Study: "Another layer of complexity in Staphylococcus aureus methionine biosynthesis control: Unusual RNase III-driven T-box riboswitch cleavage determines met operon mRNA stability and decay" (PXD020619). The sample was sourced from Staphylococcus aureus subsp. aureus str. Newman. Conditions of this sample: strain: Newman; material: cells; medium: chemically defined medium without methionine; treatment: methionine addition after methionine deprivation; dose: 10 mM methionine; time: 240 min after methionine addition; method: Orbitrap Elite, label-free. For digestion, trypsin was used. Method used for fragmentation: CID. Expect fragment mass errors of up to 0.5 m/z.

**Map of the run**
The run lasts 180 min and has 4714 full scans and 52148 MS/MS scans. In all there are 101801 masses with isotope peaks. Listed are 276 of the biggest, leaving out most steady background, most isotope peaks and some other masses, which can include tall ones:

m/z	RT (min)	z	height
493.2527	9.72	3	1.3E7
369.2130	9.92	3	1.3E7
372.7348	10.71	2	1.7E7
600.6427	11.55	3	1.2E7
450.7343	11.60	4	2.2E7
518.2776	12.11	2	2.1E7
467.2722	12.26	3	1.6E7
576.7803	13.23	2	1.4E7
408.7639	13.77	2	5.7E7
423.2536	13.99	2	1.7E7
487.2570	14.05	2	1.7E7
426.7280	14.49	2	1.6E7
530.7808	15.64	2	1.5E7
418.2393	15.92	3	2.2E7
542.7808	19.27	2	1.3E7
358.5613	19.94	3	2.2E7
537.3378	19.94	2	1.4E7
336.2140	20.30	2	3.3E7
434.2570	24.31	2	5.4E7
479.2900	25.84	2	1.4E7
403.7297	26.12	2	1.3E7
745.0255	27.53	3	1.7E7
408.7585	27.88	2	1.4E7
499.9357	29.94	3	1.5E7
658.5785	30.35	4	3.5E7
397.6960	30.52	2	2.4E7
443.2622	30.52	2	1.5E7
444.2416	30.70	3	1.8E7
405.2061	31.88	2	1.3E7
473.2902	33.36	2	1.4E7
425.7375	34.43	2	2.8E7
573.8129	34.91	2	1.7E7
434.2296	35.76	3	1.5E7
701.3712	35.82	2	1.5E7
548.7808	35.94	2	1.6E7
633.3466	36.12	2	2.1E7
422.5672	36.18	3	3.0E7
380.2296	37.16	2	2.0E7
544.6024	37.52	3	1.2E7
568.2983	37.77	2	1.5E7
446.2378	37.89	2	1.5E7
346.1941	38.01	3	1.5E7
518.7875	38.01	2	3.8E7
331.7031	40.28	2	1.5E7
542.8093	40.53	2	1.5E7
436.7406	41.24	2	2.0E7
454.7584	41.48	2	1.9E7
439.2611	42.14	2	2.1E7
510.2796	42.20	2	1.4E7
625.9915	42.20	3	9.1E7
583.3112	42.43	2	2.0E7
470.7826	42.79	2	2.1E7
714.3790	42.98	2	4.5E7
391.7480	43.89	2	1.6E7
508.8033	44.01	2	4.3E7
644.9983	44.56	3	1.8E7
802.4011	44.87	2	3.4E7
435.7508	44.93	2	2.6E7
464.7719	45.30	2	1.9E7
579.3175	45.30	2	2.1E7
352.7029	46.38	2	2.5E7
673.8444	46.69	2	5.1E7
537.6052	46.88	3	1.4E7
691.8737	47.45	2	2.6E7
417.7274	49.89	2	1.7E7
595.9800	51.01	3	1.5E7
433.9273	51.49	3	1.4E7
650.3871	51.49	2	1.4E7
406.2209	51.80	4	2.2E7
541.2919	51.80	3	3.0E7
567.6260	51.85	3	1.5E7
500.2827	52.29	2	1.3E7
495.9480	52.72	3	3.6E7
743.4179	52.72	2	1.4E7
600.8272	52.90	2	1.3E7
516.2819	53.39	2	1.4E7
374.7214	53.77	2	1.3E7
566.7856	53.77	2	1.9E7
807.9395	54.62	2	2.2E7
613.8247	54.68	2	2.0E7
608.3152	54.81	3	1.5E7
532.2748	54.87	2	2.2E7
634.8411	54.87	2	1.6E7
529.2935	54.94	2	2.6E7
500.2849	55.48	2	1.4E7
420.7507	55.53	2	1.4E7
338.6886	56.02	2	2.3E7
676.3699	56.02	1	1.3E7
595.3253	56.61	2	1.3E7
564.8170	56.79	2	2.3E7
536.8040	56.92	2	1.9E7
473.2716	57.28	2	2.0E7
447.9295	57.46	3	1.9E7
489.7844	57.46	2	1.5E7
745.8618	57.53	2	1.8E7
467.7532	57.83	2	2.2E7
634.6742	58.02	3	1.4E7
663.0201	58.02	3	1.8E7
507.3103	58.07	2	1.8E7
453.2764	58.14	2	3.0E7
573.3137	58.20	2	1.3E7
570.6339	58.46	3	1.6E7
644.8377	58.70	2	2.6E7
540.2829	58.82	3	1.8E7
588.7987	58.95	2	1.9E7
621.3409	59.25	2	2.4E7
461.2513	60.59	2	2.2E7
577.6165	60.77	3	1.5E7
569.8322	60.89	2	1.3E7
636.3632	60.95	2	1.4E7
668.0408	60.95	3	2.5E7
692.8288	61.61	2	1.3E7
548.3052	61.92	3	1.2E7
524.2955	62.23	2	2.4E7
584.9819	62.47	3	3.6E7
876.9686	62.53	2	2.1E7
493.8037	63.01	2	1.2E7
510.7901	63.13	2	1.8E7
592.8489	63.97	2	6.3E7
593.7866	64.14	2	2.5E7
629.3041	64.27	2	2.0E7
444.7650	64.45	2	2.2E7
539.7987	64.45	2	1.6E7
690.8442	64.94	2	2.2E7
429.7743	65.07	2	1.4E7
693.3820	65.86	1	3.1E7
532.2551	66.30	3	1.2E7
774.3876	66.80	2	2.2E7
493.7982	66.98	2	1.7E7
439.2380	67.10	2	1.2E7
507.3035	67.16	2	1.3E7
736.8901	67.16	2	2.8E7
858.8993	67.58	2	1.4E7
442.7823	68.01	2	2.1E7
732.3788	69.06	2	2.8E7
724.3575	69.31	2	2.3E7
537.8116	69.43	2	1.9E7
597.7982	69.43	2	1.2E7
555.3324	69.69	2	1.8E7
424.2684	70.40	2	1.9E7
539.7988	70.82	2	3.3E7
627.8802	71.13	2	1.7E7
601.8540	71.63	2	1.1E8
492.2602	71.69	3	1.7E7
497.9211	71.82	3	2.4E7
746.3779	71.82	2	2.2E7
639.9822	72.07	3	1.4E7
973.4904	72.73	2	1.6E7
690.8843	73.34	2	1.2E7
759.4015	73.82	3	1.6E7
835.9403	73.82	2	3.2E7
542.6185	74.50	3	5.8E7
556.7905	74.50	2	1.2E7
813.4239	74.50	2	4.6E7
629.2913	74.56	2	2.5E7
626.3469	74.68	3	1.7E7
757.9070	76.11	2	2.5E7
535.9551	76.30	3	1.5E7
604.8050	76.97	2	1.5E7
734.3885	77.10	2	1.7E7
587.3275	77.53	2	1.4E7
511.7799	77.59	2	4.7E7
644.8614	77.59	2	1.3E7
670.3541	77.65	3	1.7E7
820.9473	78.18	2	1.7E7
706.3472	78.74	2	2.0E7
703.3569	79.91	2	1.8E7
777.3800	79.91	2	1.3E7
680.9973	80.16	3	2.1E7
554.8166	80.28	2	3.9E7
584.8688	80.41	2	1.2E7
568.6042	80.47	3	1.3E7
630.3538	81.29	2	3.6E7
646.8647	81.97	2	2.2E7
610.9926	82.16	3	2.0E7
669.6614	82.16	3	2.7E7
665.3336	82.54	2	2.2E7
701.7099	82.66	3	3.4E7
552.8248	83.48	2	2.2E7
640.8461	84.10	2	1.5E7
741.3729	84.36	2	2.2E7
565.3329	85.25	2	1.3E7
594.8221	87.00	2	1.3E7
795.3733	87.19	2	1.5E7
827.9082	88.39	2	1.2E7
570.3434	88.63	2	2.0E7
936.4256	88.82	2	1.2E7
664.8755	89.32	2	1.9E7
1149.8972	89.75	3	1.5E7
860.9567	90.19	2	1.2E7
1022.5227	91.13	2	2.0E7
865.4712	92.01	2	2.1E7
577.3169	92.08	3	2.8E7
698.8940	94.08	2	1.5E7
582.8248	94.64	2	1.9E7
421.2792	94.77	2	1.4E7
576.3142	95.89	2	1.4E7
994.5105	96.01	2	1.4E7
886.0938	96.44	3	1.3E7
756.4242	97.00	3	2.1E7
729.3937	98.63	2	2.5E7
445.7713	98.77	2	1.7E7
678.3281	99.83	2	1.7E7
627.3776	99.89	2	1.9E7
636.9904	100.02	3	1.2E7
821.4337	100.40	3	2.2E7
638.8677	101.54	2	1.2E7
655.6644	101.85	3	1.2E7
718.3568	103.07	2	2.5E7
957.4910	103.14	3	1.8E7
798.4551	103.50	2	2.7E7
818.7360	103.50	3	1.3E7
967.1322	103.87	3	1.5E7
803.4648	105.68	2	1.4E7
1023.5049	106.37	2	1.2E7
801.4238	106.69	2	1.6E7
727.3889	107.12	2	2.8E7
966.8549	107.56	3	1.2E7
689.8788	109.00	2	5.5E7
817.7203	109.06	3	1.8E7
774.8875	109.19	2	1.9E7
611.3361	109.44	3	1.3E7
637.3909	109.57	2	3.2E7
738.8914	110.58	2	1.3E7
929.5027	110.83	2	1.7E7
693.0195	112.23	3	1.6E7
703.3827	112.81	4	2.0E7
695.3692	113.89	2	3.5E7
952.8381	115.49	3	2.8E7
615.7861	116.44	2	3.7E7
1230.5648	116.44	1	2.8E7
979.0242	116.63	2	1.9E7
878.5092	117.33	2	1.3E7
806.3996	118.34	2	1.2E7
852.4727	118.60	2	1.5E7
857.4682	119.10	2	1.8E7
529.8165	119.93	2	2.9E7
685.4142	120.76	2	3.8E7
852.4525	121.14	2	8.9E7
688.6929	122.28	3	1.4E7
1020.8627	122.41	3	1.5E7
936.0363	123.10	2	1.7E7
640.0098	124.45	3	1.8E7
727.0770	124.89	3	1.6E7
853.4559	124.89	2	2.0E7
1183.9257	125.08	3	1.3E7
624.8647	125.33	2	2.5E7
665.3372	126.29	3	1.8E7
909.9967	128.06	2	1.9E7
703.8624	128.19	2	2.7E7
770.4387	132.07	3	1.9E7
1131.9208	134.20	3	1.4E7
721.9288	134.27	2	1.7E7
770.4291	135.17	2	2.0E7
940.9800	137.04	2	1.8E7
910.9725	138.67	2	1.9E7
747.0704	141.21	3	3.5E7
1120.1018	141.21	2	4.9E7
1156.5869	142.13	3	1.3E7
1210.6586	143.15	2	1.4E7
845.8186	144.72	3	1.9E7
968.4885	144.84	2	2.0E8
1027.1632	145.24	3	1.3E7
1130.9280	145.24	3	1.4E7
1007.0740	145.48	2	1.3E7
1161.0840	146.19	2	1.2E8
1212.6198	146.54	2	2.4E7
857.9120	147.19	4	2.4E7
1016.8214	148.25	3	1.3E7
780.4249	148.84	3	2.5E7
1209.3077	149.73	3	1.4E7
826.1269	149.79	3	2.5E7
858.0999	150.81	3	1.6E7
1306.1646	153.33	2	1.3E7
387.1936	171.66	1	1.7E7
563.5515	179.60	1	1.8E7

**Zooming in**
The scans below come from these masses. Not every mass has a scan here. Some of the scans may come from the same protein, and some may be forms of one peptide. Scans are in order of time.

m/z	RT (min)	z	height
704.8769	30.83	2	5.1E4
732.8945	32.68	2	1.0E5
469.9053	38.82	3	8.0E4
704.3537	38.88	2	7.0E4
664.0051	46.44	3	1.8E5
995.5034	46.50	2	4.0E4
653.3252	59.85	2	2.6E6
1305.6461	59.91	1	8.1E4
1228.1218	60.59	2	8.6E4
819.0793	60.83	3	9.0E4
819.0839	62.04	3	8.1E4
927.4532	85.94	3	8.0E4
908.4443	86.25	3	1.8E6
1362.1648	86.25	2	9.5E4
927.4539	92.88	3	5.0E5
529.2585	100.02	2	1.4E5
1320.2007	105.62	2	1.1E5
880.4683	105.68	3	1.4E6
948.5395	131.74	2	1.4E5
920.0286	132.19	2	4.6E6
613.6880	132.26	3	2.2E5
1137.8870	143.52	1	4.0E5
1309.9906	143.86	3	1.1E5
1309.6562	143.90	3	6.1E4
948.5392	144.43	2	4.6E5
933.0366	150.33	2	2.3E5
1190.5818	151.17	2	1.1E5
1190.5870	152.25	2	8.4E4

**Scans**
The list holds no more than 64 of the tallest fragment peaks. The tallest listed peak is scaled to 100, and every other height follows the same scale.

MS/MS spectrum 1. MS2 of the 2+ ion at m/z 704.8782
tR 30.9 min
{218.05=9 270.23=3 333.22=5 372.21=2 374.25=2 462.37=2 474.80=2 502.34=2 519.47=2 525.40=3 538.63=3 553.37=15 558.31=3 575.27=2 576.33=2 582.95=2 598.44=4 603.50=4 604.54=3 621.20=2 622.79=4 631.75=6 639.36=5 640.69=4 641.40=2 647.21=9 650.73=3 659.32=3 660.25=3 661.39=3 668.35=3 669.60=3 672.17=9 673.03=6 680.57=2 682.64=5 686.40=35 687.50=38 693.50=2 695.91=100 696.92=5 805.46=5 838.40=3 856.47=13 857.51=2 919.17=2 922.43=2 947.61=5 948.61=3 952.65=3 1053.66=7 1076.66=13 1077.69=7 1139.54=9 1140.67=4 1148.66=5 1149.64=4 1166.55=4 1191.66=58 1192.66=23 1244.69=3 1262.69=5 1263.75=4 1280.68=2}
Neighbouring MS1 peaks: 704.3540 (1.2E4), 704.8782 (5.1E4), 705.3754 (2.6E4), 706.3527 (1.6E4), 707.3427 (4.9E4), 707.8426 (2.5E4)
Assignment: LRPGEPPTVEN[+0.9840]AK (0.99)
Peaks accounted for:
218.05,y2
270.23,b2
333.22,y3
462.37,y4
525.40,a5
553.37,b5
695.91,p-H2O(2+)
838.40,y8-H2O
856.47,y8
857.51,y8 13C
947.61,b9
948.61,b9 13C
1076.66,b10
1077.69,b10 13C
1139.54,y11
1140.67,y11 13C
1191.66,b11
1192.66,b11 13C
1244.69,b12-H2O
1262.69,b12
1263.75,b12 13C

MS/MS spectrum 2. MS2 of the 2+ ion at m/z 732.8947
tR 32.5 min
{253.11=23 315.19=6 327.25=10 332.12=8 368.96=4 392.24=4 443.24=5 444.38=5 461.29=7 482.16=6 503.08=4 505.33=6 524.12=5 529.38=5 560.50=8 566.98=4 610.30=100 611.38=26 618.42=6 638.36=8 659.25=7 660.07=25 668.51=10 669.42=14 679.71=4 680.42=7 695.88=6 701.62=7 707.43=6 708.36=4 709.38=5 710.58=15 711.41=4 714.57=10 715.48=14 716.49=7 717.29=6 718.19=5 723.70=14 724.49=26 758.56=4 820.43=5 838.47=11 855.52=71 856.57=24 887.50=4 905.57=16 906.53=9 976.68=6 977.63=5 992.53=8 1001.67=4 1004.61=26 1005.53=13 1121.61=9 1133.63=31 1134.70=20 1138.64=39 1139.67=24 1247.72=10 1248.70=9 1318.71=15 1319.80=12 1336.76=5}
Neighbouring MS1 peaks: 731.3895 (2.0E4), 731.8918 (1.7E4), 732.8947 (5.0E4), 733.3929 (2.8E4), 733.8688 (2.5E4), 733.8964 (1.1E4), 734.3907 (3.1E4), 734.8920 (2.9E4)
Assignment: [+57.0215]-LRPGEPPTVENAK (0.65)
Peaks accounted for:
315.19,y3-NH3
327.25,b2
332.12,y3
443.24,y4-H2O
461.29,y4
560.50,y5
610.30,b5
611.38,b5 13C
660.07,b12(2+)
707.43,b6
723.70,p-H2O(2+)
758.56,y7
838.47,y8-NH3
855.52,y8
856.57,y8 13C
887.50,b8-H2O
905.57,b8
906.53,b8 13C
976.68,a9
1004.61,b9
1005.53,b9 13C
1121.61,y11-NH3
1133.63,b10
1134.70,b10 13C
1138.64,y11
1139.67,y11 13C
1247.72,b11
1248.70,b11 13C
1318.71,b12
1319.80,b12 13C

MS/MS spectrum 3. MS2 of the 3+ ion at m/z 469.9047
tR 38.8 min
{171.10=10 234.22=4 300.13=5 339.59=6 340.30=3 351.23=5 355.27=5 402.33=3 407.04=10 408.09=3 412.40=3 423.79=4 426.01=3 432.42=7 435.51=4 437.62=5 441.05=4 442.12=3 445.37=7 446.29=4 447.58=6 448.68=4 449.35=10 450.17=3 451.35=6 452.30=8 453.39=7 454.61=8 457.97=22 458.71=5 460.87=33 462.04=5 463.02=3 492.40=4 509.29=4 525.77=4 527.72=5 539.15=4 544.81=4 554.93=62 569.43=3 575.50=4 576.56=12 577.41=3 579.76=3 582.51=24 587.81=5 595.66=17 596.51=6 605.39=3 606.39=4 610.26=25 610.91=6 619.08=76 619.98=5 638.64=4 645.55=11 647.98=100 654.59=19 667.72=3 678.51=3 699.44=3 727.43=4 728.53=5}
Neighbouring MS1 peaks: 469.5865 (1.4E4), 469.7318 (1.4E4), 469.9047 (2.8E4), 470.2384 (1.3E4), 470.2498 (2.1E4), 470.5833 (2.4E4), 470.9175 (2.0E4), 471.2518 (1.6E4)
Assignment: LGEPKYDLEESK (0.99)
Peaks accounted for:
171.10,b2
234.22,y2
300.13,b3
554.93,y9(2+)
605.39,y5
610.26,y10-H2O(2+)
619.08,y10(2+)
647.98,y11(2+)

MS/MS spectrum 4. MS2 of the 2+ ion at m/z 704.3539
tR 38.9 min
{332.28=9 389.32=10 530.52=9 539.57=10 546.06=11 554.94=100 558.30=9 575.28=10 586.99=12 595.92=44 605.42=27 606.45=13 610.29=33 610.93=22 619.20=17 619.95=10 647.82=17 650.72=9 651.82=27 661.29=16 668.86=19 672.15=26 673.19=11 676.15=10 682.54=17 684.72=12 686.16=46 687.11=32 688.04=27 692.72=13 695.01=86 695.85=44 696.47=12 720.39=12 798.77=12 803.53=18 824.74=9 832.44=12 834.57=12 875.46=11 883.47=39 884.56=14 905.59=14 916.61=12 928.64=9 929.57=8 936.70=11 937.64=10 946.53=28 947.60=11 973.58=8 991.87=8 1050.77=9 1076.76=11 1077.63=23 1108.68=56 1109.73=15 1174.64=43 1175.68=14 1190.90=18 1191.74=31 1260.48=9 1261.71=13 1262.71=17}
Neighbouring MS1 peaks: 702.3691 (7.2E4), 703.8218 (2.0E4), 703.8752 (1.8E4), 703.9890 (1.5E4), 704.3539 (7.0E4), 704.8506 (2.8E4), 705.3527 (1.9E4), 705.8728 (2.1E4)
Assignment: LGEPKYDLEESK (0.99)
Peaks accounted for:
554.94,y9(2+)
605.42,y5
606.45,y5 13C
695.01,p-H2O(2+)
720.39,y6
803.53,b7
883.47,y7
884.56,y7 13C
916.61,b8
1108.68,y9
1109.73,y9 13C
1174.64,b10
1175.68,b10 13C
1261.71,b11

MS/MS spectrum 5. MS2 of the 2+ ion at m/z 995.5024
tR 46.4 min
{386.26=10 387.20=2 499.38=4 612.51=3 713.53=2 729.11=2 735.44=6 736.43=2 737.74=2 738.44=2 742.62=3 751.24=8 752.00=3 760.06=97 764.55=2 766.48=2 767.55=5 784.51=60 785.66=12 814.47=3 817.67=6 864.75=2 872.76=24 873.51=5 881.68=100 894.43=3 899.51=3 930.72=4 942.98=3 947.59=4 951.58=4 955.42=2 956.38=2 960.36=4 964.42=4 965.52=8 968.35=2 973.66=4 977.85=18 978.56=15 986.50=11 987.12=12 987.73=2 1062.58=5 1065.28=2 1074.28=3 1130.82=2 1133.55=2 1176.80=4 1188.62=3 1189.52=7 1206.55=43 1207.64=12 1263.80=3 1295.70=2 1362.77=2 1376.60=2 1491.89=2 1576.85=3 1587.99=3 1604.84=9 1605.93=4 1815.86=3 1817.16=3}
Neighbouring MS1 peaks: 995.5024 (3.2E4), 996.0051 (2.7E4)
Assignment: IDKN[+0.9840]GRENYDATIIPNR (0.98)
Peaks accounted for:
386.26,y3
387.20,y3 13C
499.38,y4
612.51,y5
713.53,y6
760.06,y13(2+)
766.48,y7-H2O
767.55,y7-NH3
784.51,y7
785.66,y7 13C
814.47,b7
817.67,y14(2+)
872.76,y15-H2O(2+)
881.68,y15(2+)
899.51,y8
986.50,p-H2O(2+)
1062.58,y9
1188.62,b10-H2O
1189.52,b10-NH3
1206.55,b10
1207.64,b10 13C
1491.89,b13
1576.85,a14
1604.84,b14
1605.93,b14 13C
1815.86,b16

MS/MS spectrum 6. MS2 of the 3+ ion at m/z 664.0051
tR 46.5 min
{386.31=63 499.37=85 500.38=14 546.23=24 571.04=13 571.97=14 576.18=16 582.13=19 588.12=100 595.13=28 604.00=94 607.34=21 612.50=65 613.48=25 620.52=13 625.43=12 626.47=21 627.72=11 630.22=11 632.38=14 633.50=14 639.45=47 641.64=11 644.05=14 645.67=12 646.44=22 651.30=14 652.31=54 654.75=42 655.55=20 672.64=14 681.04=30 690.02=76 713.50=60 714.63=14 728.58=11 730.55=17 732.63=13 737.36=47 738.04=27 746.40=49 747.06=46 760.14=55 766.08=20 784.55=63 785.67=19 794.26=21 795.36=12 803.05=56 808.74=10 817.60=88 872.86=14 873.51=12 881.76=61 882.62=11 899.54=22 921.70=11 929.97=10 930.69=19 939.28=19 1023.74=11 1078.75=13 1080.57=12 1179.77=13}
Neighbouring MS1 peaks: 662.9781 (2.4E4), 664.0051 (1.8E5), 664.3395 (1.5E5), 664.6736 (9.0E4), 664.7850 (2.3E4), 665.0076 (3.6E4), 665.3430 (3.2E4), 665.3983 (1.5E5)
The same neutral mass as scan 5, at another charge and at about the same time. The peaks in common include that scan's y4, y5, y6, y7, y8, y13(2+), y14(2+) and y15(2+).
Assignment: IDKN[+0.9840]GRENYDATIIPNR (0.80); else IDKNGREN[+0.9840]YDATIIPNR (0.10)
Same sequence; the site is what is uncertain.
Peaks accounted for, assuming the first:
386.31,y3
499.37,y4
500.38,y4 13C
546.23,b9(2+)
588.12,y15(3+)
604.00,b10(2+)
612.50,y5
613.48,y5 13C
639.45,b11(2+)
681.04,b12-H2O(2+)
690.02,b12(2+)
713.50,y6
714.63,y6 13C
746.40,b13(2+)
760.14,y13(2+)
784.55,y7
785.67,y7 13C
803.05,b14(2+)
817.60,y14(2+)
881.76,y15(2+)
899.54,y8
939.28,y16(2+)

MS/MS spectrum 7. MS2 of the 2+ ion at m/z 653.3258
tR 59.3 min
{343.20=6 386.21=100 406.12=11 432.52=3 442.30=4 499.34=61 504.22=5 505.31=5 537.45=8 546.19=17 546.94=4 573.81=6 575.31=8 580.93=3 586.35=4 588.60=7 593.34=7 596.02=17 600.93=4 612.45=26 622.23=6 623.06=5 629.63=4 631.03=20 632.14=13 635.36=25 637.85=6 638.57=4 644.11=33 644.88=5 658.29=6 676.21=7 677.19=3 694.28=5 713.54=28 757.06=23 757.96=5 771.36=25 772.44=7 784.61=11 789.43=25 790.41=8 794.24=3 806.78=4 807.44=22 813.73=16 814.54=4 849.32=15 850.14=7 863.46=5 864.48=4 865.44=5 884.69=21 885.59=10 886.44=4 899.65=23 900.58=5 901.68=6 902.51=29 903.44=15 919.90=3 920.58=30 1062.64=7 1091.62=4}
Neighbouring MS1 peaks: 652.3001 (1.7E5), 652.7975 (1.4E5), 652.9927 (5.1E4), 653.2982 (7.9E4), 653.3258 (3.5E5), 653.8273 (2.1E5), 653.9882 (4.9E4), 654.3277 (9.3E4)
Against scan 5, this peptide measures about 684.35 Da lighter. Shared peaks include scan 5's y3, y4, y5, y6, y7, y8 and y9. Moved by the same mass: that scan's b13 to 807.44 (b7 here), b14 to 920.58 (b8 here).
Assignment: ENYDATIIPNR (0.99)
Peaks accounted for:
386.21,y3
499.34,y4
504.22,b4-H2O
575.31,b5-H2O
593.34,b5
612.45,y5
644.11,p-H2O(2+)
694.28,b6
713.54,y6
784.61,y7
789.43,b7-H2O
807.44,b7
899.65,y8
900.58,y8 13C
902.51,b8-H2O
903.44,b8-H2O 13C
920.58,b8
1062.64,y9

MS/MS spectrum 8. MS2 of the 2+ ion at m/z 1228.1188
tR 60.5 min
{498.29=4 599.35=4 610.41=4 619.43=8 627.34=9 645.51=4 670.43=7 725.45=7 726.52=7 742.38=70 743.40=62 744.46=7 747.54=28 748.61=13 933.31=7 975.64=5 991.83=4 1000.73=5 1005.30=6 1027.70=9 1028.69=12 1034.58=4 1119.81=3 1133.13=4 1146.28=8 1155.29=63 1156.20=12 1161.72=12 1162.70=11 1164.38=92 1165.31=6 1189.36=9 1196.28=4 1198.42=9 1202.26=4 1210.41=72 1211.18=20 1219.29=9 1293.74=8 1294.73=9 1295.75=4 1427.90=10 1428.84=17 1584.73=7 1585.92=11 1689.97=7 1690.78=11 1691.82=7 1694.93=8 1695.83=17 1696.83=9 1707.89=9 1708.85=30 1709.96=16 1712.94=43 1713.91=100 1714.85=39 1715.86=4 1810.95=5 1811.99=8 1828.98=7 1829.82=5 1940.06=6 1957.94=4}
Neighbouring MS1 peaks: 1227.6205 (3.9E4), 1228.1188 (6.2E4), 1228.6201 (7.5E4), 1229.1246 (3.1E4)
Assignment: RLVEENGTEHEGELDRYPLAK (0.99)
Peaks accounted for:
498.29,b4
599.35,a5
610.41,b5-NH3
627.34,b5
747.54,y6
748.61,y6 13C
975.64,y8
1000.73,a9
1028.69,b9
1119.81,b19(2+)
1155.29,b20(2+)
1161.72,y10
1219.29,p-H2O(2+)
1294.73,b11
1295.75,b11 13C
1427.90,y12
1690.78,b15-H2O
1708.85,b15
1709.96,b15 13C
1810.95,y16-H2O
1811.99,y16-NH3
1828.98,y16
1829.82,y16 13C
1940.06,y17-H2O
1957.94,y17

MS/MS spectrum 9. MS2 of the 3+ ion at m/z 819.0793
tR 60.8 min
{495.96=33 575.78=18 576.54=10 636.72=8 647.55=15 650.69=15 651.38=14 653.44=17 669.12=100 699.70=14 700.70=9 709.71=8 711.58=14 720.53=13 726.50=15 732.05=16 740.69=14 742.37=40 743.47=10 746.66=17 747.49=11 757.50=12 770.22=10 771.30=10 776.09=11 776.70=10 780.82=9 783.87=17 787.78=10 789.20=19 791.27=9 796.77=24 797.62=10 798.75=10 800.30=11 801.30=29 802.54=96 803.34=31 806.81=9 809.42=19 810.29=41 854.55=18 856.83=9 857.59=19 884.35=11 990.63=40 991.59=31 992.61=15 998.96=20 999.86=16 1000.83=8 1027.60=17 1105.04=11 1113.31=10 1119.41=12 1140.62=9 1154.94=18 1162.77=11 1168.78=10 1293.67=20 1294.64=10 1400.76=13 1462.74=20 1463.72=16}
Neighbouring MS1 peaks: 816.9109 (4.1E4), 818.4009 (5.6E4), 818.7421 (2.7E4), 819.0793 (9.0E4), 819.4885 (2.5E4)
Assignment: RLVEENGTEHEGELDRYPLAK (0.90)
Peaks accounted for:
732.05,b13-H2O(2+)
1119.41,b19(2+)
1154.94,b20(2+)

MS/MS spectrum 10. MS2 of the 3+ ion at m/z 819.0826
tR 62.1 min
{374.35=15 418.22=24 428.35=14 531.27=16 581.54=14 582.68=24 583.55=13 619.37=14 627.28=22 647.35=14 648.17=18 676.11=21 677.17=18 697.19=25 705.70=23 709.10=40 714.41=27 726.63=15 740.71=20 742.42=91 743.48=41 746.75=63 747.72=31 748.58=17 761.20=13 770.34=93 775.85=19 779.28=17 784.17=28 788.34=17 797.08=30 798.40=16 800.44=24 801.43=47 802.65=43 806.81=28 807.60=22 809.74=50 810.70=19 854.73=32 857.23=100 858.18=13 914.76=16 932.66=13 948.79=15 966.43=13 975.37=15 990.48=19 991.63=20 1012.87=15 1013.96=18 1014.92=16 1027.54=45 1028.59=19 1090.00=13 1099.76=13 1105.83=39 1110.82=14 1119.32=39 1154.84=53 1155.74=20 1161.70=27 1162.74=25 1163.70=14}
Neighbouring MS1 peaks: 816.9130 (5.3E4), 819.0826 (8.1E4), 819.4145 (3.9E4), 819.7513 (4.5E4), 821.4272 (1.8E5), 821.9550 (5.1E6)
Same neutral mass as scan 8, at another charge, but 2 min later. Shared peaks include that scan's b5, b19(2+), b20(2+), y8 and y10.
Assignment: RLVEENGTEHEGELDRYPLAK (0.99)
Peaks accounted for:
374.35,y6(2+)
428.35,y4
581.54,y10(2+)
627.28,b5
709.10,b18(3+)
714.41,y12(2+)
746.75,b19(3+)
779.28,y13(2+)
798.40,b7
854.73,b15(2+)
975.37,y8
1119.32,b19(2+)
1154.84,b20(2+)
1161.70,y10

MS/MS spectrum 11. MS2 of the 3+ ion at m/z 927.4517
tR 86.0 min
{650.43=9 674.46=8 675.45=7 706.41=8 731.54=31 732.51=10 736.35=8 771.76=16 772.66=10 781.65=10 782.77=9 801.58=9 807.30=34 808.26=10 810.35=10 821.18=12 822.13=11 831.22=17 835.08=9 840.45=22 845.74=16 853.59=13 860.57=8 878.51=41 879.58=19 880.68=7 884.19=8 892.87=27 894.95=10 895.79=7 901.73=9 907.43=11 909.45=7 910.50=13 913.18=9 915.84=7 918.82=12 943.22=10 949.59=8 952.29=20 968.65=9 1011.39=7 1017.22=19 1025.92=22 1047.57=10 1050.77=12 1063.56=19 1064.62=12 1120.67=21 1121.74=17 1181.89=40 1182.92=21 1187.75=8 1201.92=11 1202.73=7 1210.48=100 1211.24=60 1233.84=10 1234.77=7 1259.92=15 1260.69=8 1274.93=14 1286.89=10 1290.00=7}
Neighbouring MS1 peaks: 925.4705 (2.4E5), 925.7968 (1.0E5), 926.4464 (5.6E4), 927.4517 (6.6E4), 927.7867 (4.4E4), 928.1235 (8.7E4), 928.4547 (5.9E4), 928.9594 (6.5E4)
Assignment: VYVPNDDEGRTTTVIGNAFPD[+57.0215]SEVK (0.15); else VYVPNDDEGRTTTVIGNAFPDSE[+57.0215]VK (0.15)
Same sequence; the site is what is uncertain.
Peaks accounted for, assuming the first:
674.46,b12(2+)
731.54,y6
732.51,y6 13C
807.30,y22(3+)
831.22,b15(2+)
860.57,y7-H2O
878.51,y7
879.58,y7 13C
949.59,y8
952.29,b18(2+)
1025.92,b19(2+)
1063.56,y9
1064.62,y9 13C
1120.67,y10
1121.74,y10 13C
1210.48,y22(2+)
1233.84,y11
1234.77,y11 13C
1259.92,y23(2+)

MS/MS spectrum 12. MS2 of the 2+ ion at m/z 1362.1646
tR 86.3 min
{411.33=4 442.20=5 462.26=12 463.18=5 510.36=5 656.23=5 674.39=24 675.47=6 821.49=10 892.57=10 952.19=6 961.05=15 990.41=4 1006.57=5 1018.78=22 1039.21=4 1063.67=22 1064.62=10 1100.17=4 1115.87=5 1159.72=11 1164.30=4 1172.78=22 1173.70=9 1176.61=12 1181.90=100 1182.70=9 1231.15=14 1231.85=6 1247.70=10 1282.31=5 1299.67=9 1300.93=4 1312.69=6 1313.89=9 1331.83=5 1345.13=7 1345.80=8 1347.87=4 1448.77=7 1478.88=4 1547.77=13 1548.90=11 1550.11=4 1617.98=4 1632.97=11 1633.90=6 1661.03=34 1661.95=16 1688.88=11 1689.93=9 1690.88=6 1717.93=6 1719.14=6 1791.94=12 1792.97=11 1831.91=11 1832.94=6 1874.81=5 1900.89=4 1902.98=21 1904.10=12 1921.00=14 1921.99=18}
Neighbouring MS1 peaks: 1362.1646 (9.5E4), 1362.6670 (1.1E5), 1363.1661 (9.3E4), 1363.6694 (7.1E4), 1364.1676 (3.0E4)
Assignment: VYVPNDDEGRTTTVIGNAFPDSEVK (0.99)
Peaks accounted for:
462.26,y4
463.18,y4 13C
674.39,y6
675.47,y6 13C
821.49,y7
892.57,y8
961.05,y18(2+)
1006.57,y9
1018.78,y19(2+)
1063.67,y10
1064.62,y10 13C
1172.78,y22-H2O(2+)
1176.61,y11
1181.90,y22(2+)
1231.15,y23(2+)
1312.69,y24(2+)
1448.77,b13
1547.77,b14
1548.90,b14 13C
1661.03,b15
1661.95,b15 13C
1791.94,y17
1792.97,y17 13C
1831.91,b17
1832.94,b17 13C
1902.98,b18
1904.10,b18 13C
1921.00,y18
1921.99,y18 13C

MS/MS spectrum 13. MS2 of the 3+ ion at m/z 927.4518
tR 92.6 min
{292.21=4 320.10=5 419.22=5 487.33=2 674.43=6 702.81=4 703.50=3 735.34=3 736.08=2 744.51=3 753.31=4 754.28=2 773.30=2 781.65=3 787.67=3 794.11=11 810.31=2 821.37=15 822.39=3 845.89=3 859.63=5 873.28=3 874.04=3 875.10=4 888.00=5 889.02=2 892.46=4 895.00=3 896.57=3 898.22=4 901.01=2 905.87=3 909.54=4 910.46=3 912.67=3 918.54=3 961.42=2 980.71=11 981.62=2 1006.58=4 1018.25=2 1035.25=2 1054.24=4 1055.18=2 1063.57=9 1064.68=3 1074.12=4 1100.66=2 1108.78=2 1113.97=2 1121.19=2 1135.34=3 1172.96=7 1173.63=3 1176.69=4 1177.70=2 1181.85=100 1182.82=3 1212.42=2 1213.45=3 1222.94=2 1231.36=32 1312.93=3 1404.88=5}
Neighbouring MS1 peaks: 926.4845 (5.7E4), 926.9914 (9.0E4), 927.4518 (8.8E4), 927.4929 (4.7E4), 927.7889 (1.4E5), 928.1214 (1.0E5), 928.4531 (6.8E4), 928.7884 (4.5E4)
Against scan 12, the neutral mass is about 57.02 Da heavier. Recurring here: scan 12's y7, y8, y9, y10, y11, y22(2+), y23(2+) and y24(2+).
Assignment: [+57.0215]-VYVPNDDEGRTTTVIGNAFPDSEVK (0.80)
Peaks accounted for:
292.21,a2
419.22,b3
674.43,y6
702.81,b12(2+)
753.31,b13(2+)
794.11,b14-H2O(2+)
821.37,y7
822.39,y7 13C
892.46,y8
896.57,y17(2+)
980.71,b18(2+)
1006.58,y9
1054.24,b19(2+)
1063.57,y10
1064.68,y10 13C
1176.69,y11
1177.70,y11 13C
1181.85,y22(2+)
1231.36,y23(2+)
1312.93,y24(2+)

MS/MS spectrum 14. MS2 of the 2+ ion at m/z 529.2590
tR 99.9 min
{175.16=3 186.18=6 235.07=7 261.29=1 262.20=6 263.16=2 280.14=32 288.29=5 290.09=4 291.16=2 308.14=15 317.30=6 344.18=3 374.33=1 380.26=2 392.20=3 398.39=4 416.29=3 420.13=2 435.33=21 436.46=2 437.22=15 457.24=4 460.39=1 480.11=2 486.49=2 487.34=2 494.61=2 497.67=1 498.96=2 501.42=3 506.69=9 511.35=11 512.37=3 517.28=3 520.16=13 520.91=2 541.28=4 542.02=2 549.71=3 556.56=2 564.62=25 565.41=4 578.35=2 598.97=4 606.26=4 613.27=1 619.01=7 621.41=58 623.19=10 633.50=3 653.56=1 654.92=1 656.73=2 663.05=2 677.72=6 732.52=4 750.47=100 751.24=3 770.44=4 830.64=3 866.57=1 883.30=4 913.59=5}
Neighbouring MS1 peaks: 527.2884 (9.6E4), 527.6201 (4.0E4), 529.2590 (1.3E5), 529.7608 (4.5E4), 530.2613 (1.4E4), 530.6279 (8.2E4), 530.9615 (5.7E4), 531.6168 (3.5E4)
Assignment: [+57.0215]-SYEWFLR (0.85)
Peaks accounted for:
175.16,y1
280.14,a2
288.29,y2
290.09,b2-H2O
308.14,b2
435.33,y3
436.46,y3 13C
437.22,b3
457.24,y6(2+)
520.16,p-H2O(2+)
621.41,y4
623.19,b4
732.52,y5-H2O
750.47,y5
770.44,b5
913.59,y6

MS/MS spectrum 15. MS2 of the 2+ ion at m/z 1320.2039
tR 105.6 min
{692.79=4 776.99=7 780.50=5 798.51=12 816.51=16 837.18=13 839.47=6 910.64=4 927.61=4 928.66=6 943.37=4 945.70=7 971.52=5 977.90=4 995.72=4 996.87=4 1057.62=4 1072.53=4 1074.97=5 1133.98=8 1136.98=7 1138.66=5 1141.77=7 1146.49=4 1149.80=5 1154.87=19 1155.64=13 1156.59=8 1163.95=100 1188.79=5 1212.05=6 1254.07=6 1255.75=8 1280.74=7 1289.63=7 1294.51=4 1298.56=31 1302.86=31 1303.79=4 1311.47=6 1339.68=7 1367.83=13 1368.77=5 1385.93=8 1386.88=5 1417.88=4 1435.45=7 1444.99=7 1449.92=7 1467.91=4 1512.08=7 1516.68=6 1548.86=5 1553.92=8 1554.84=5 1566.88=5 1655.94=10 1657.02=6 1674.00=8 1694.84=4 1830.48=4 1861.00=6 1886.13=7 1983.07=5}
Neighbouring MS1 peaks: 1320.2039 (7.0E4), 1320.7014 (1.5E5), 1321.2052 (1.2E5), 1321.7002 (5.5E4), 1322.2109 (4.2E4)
Assignment: LAEPIVNTETGEIVVEEGTVLDRR (0.90)
Peaks accounted for:
798.51,y7-H2O
816.51,y7
837.18,y15(2+)
927.61,y8-H2O
928.66,y8-NH3
945.70,y8
1057.62,y9-NH3
1154.87,y21-H2O(2+)
1163.95,y21(2+)
1255.75,y11-NH3
1311.47,p-H2O(2+)
1367.83,b13
1385.93,y12
1386.88,y12 13C
1449.92,b14-NH3
1548.86,b15-NH3
1553.92,y14-H2O
1655.94,y15-NH3
1657.02,y15-NH3 13C
1694.84,b16
1886.13,y17-NH3

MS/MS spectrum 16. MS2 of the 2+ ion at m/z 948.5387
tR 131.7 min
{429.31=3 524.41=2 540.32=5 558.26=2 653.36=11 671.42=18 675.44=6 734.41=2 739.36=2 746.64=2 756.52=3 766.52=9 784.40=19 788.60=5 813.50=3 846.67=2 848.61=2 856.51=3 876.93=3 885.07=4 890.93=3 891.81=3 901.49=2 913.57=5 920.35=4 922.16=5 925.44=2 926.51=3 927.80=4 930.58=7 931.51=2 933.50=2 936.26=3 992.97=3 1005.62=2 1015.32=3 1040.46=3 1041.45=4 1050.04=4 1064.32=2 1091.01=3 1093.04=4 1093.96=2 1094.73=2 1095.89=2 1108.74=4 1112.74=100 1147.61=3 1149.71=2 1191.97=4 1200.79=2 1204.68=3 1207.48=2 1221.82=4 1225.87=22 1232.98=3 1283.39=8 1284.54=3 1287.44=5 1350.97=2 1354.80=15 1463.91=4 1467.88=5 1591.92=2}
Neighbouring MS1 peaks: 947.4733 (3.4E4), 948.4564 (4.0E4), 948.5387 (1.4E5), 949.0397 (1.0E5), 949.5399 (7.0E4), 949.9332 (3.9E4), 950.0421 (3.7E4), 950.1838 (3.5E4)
Assignment: unknown

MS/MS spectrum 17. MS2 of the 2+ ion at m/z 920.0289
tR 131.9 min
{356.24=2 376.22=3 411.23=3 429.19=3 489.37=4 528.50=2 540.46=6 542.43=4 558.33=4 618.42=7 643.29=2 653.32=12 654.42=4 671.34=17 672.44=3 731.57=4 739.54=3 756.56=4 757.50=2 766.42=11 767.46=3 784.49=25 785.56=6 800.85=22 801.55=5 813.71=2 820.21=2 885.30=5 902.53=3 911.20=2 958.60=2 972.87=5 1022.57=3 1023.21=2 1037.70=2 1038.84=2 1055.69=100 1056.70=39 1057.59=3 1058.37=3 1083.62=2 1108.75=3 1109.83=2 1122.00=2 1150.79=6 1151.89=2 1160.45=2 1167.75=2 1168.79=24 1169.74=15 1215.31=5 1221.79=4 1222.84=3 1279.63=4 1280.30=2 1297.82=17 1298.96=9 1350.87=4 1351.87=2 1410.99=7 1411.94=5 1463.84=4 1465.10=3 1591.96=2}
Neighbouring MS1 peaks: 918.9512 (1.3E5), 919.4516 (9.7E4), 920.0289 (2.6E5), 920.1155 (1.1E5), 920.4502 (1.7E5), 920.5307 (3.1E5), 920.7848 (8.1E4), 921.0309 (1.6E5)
Assignment: ISEVLELPNLIEIQTK (0.99)
Peaks accounted for:
376.22,y3
411.23,b4-H2O
429.19,b4
489.37,y4
542.43,b5
618.42,y5
653.32,b6-H2O
671.34,b6
672.44,b6 13C
731.57,y6
756.56,a7
766.42,b7-H2O
784.49,b7
785.56,b7 13C
958.60,y8
1037.70,y9-H2O
1055.69,y9
1056.70,y9 13C
1108.75,b10
1109.83,b10 13C
1150.79,y10-H2O
1151.89,y10-H2O 13C
1168.79,y10
1169.74,y10 13C
1221.79,b11
1222.84,b11 13C
1297.82,y11
1298.96,y11 13C
1350.87,b12
1351.87,b12 13C
1410.99,y12
1411.94,y12 13C
1463.84,b13
1591.96,b14

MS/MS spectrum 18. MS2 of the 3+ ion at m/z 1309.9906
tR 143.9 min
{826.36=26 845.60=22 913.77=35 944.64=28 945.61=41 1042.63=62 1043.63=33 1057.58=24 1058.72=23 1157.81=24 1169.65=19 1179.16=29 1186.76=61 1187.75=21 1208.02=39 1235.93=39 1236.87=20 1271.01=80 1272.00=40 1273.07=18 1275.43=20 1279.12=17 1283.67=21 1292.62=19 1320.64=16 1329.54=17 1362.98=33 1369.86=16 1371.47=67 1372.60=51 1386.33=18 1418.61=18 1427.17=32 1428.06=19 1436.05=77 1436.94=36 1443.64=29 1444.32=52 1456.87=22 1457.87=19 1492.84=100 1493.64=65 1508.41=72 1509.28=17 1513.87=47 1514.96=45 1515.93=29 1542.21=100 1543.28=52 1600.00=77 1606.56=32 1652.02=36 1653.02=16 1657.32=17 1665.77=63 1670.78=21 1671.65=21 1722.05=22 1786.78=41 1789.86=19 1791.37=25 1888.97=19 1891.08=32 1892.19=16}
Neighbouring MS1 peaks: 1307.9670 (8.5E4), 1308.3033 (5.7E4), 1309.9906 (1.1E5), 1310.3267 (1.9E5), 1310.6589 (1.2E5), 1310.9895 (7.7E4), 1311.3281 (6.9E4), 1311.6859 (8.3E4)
Assignment: KIDEIMDVLESNAN[+0.9840]SEVFELHGSVIDEPVEIQSIK (0.45); else KIDEIMDVLESN[+0.9840]ANSEVFELHGSVIDEPVEIQSIK (0.35)
Same sequence; the site is what is uncertain.
Peaks accounted for, assuming the first:
826.36,y15(2+)
845.60,b7
913.77,y8
944.64,b8
1042.63,y9
1043.63,y9 13C
1057.58,b9
1157.81,y10
1186.76,b10
1187.75,b10 13C
1208.02,b21(2+)
1235.93,y22(2+)
1271.01,y11
1272.00,y11 13C
1369.86,y12
1386.33,b25(2+)
1443.64,b26(2+)
1456.87,y13
1457.87,y13 13C
1492.84,y27(2+)
1508.41,b27(2+)
1513.87,y14
1514.96,y14 13C
1542.21,y28(2+)
1600.00,y29(2+)
1606.56,b29(2+)
1665.77,y30(2+)
1670.78,b30(2+)
1722.05,y31(2+)
1786.78,y32(2+)
1789.86,b16
1791.37,b32(2+)
1888.97,b17

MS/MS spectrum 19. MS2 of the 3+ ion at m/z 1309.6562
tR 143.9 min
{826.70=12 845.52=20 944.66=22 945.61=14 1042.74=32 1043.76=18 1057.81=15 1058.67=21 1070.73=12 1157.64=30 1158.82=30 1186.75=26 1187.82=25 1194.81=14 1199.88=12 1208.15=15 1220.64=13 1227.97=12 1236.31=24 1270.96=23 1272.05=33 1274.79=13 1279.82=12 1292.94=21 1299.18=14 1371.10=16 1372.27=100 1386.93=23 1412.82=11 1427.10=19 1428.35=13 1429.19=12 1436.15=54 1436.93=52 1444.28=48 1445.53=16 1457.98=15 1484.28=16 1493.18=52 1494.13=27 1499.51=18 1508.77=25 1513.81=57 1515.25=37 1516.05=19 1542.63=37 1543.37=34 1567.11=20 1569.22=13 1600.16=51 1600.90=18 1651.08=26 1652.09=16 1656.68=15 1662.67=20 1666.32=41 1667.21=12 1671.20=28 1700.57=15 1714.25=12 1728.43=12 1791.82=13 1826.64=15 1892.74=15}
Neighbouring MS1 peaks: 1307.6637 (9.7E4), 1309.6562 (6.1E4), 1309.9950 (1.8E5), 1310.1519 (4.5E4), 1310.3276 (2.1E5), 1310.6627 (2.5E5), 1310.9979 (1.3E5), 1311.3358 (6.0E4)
Assignment: KIDEIMDVLESNANSEVFELHGSVIDEPVEIQSIK (0.90)
Peaks accounted for:
845.52,b7
944.66,b8 or b17(2+)
1042.74,y9
1043.76,y9 13C
1057.81,b9
1157.64,y10
1186.75,b10
1187.82,b10 13C
1236.31,b22(2+)
1279.82,b23(2+)
1436.15,y26(2+)
1513.81,y14
1651.08,y15
1652.09,y15 13C

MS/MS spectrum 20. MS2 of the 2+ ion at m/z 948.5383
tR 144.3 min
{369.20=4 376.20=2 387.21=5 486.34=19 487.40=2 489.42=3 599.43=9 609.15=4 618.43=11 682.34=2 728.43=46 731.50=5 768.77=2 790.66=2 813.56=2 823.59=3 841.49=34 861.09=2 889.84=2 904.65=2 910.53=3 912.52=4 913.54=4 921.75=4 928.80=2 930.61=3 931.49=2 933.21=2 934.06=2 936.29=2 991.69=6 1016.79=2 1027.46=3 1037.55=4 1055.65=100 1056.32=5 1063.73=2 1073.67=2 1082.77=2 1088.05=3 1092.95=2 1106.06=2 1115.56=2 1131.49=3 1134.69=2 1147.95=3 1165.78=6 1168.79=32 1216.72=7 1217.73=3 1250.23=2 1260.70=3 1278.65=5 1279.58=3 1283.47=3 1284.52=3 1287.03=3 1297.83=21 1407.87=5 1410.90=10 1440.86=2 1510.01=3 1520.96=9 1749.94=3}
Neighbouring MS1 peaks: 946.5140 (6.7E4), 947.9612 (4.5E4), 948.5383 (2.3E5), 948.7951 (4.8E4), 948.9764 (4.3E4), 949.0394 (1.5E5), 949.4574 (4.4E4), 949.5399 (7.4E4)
Compared with scan 17, the neutral mass is about 57.02 Da heavier. Shared peaks include scan 17's y3, y4, y5, y6, y9, y10, y11 and y12. Shifted by that mass: scan 17's b4 to 486.34, b5 to 599.43, b6 to 728.43, b7 to 841.49, b10 to 1165.78.
Assignment: [+57.0215]-ISEVLELPNLIEIQTK (0.75)
Peaks accounted for:
369.20,b3-H2O
376.20,y3
387.21,b3
486.34,b4
487.40,b4 13C
489.42,y4
599.43,b5
618.43,y5
728.43,b6
731.50,y6
813.56,a7
823.59,b7-H2O
841.49,b7
1055.65,y9
1165.78,b10
1168.79,y10
1260.70,b11-H2O
1297.83,y11
1407.87,b12
1410.90,y12
1510.01,y13
1520.96,b13
1749.94,b15

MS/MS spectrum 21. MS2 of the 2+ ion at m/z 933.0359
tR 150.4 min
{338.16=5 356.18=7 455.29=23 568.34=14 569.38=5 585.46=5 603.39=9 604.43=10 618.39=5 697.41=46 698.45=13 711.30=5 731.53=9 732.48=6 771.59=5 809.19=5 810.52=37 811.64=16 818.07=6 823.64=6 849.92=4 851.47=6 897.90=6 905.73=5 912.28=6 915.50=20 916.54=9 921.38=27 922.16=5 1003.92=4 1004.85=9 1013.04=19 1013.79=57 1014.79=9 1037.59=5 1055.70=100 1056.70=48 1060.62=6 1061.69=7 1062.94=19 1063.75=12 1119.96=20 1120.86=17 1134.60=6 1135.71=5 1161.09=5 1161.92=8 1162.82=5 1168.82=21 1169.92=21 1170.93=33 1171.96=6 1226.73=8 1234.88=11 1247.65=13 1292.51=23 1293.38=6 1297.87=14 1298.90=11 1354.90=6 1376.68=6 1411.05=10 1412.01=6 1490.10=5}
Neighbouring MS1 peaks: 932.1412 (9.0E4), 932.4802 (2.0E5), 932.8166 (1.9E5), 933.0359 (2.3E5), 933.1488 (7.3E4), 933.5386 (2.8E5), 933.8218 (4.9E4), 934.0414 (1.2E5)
Against scan 17, this peptide measures about 26.01 Da heavier. Recurring here: that scan's y5, y6, y9, y10, y11 and y12. Moved by the same mass: that scan's b4 to 455.29, b5 to 568.34, b6 to 697.41, b7 to 810.52, b10 to 1134.60.
Assignment: [+26.0157]-ISEVLELPNLIEIQTK (0.90)
Peaks accounted for:
338.16,b3-H2O
356.18,b3
455.29,b4
568.34,b5
569.38,b5 13C
618.39,y5
697.41,b6
698.45,b6 13C
731.53,y6
810.52,b7
811.64,b7 13C
1037.59,y9-H2O
1055.70,y9
1056.70,y9 13C
1134.60,b10
1135.71,b10 13C
1168.82,y10
1247.65,b11
1297.87,y11
1298.90,y11 13C
1376.68,b12
1411.05,y12
1412.01,y12 13C

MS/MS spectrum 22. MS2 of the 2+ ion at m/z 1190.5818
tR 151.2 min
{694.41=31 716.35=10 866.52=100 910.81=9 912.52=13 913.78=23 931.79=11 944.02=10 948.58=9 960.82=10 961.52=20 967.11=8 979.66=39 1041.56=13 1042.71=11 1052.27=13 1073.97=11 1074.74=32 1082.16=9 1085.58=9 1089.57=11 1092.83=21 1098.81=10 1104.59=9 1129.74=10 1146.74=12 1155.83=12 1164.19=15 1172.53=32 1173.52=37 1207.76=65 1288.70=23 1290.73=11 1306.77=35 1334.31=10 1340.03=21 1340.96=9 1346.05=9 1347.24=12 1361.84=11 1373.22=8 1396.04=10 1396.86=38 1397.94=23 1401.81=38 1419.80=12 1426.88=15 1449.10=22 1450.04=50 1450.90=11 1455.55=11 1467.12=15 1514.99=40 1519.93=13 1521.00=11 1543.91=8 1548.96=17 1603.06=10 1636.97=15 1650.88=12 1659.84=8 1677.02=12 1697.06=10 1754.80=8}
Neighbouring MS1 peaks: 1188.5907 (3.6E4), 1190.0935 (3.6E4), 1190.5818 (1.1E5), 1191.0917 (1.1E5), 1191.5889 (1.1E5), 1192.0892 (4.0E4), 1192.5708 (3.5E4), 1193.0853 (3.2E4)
Assignment: [+26.0157]-ALGFSSDQEIVDLLGDNEYLR (0.85)
Peaks accounted for:
694.41,y5
866.52,y7
961.52,b9
979.66,y8
1074.74,b10
1092.83,y9
1173.52,b11
1207.76,y10
1288.70,b12
1306.77,y11
1401.81,b13
1419.80,y12
1514.99,b14
1548.96,y13
1677.02,y14

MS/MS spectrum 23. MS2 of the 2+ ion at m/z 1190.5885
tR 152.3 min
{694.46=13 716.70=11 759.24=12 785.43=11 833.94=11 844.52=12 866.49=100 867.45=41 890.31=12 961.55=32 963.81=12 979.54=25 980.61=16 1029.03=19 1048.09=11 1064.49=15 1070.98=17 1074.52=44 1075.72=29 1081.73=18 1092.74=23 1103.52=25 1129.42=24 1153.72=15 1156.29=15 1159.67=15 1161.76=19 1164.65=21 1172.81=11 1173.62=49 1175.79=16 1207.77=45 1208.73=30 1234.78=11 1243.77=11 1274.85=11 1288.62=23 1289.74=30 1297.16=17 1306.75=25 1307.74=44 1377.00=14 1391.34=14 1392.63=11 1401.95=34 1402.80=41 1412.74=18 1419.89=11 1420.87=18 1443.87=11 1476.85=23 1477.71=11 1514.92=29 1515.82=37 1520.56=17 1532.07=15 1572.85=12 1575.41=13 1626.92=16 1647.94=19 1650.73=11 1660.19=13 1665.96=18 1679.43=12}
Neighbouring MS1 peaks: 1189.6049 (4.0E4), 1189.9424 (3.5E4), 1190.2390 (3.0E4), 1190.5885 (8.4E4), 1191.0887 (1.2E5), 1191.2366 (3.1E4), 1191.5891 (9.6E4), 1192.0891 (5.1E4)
Assignment: [+26.0157]-ALGFSSDQEIVDLLGDNEYLR (0.40)
Peaks accounted for:
694.46,y5
866.49,y7
867.45,y7 13C
961.55,b9
979.54,y8
980.61,y8 13C
1074.52,b10
1092.74,y9
1173.62,b11
1207.77,y10
1208.73,y10 13C
1288.62,b12
1289.74,y11-NH3
1306.75,y11
1401.95,b13
1419.89,y12
1514.92,b14

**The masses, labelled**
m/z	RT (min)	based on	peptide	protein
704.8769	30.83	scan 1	LRPGEPPTVEN[+0.9840]AK	rpoB
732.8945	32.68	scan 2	[+57.0215]-LRPGEPPTVENAK (uncertain)	rpoB, if the peptide is right
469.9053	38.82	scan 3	LGEPKYDLEESK	rpoB
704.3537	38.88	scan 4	LGEPKYDLEESK	rpoB
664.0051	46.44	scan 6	IDKN[+0.9840]GRENYDATIIPNR (site uncertain)	rpoB
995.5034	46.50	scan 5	IDKN[+0.9840]GRENYDATIIPNR	rpoB
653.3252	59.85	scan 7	ENYDATIIPNR	rpoB
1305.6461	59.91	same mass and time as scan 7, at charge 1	ENYDATIIPNR	rpoB
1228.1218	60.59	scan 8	RLVEENGTEHEGELDRYPLAK	a variant or close relative of rpoB
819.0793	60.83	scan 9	RLVEENGTEHEGELDRYPLAK	a variant or close relative of rpoB
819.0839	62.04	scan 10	RLVEENGTEHEGELDRYPLAK	a variant or close relative of rpoB
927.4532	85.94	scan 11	VYVPNDDEGRTTTVIGNAFPD[+57.0215]SEVK (only a guess)	rpoB, if the peptide is right
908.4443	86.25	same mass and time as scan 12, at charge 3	VYVPNDDEGRTTTVIGNAFPDSEVK	rpoB
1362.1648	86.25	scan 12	VYVPNDDEGRTTTVIGNAFPDSEVK	rpoB
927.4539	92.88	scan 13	[+57.0215]-VYVPNDDEGRTTTVIGNAFPDSEVK (uncertain)	rpoB, if the peptide is right
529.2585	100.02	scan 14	[+57.0215]-SYEWFLR	rpoB
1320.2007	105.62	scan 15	LAEPIVNTETGEIVVEEGTVLDRR	rpoB
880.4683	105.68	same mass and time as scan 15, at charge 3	LAEPIVNTETGEIVVEEGTVLDRR	rpoB
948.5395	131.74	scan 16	unknown	-
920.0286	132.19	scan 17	ISEVLELPNLIEIQTK	rpoB
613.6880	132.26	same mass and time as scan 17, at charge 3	ISEVLELPNLIEIQTK	rpoB
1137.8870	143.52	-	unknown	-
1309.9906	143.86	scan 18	KIDEIMDVLESNAN[+0.9840]SEVFELHGSVIDEPVEIQSIK (site uncertain)	rpoB
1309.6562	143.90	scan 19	KIDEIMDVLESNANSEVFELHGSVIDEPVEIQSIK	rpoB
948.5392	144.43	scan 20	[+57.0215]-ISEVLELPNLIEIQTK (uncertain)	rpoB, if the peptide is right
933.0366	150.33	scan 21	[+26.0157]-ISEVLELPNLIEIQTK	rpoB
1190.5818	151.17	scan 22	[+26.0157]-ALGFSSDQEIVDLLGDNEYLR	rpoB
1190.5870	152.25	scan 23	[+26.0157]-ALGFSSDQEIVDLLGDNEYLR (only a guess)	rpoB, if the peptide is right

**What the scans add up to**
- Scans 1, 3, 4, 5, 6, 7, 8, 9, 10, 12, 14, 15, 17, 18, 19, 21 and 22: 11 peptides of DNA-directed RNA polymerase subunit beta (rpoB, A6QEJ4) or of its close relatives. Scans 2, 11, 13, 20 and 23 may belong here too.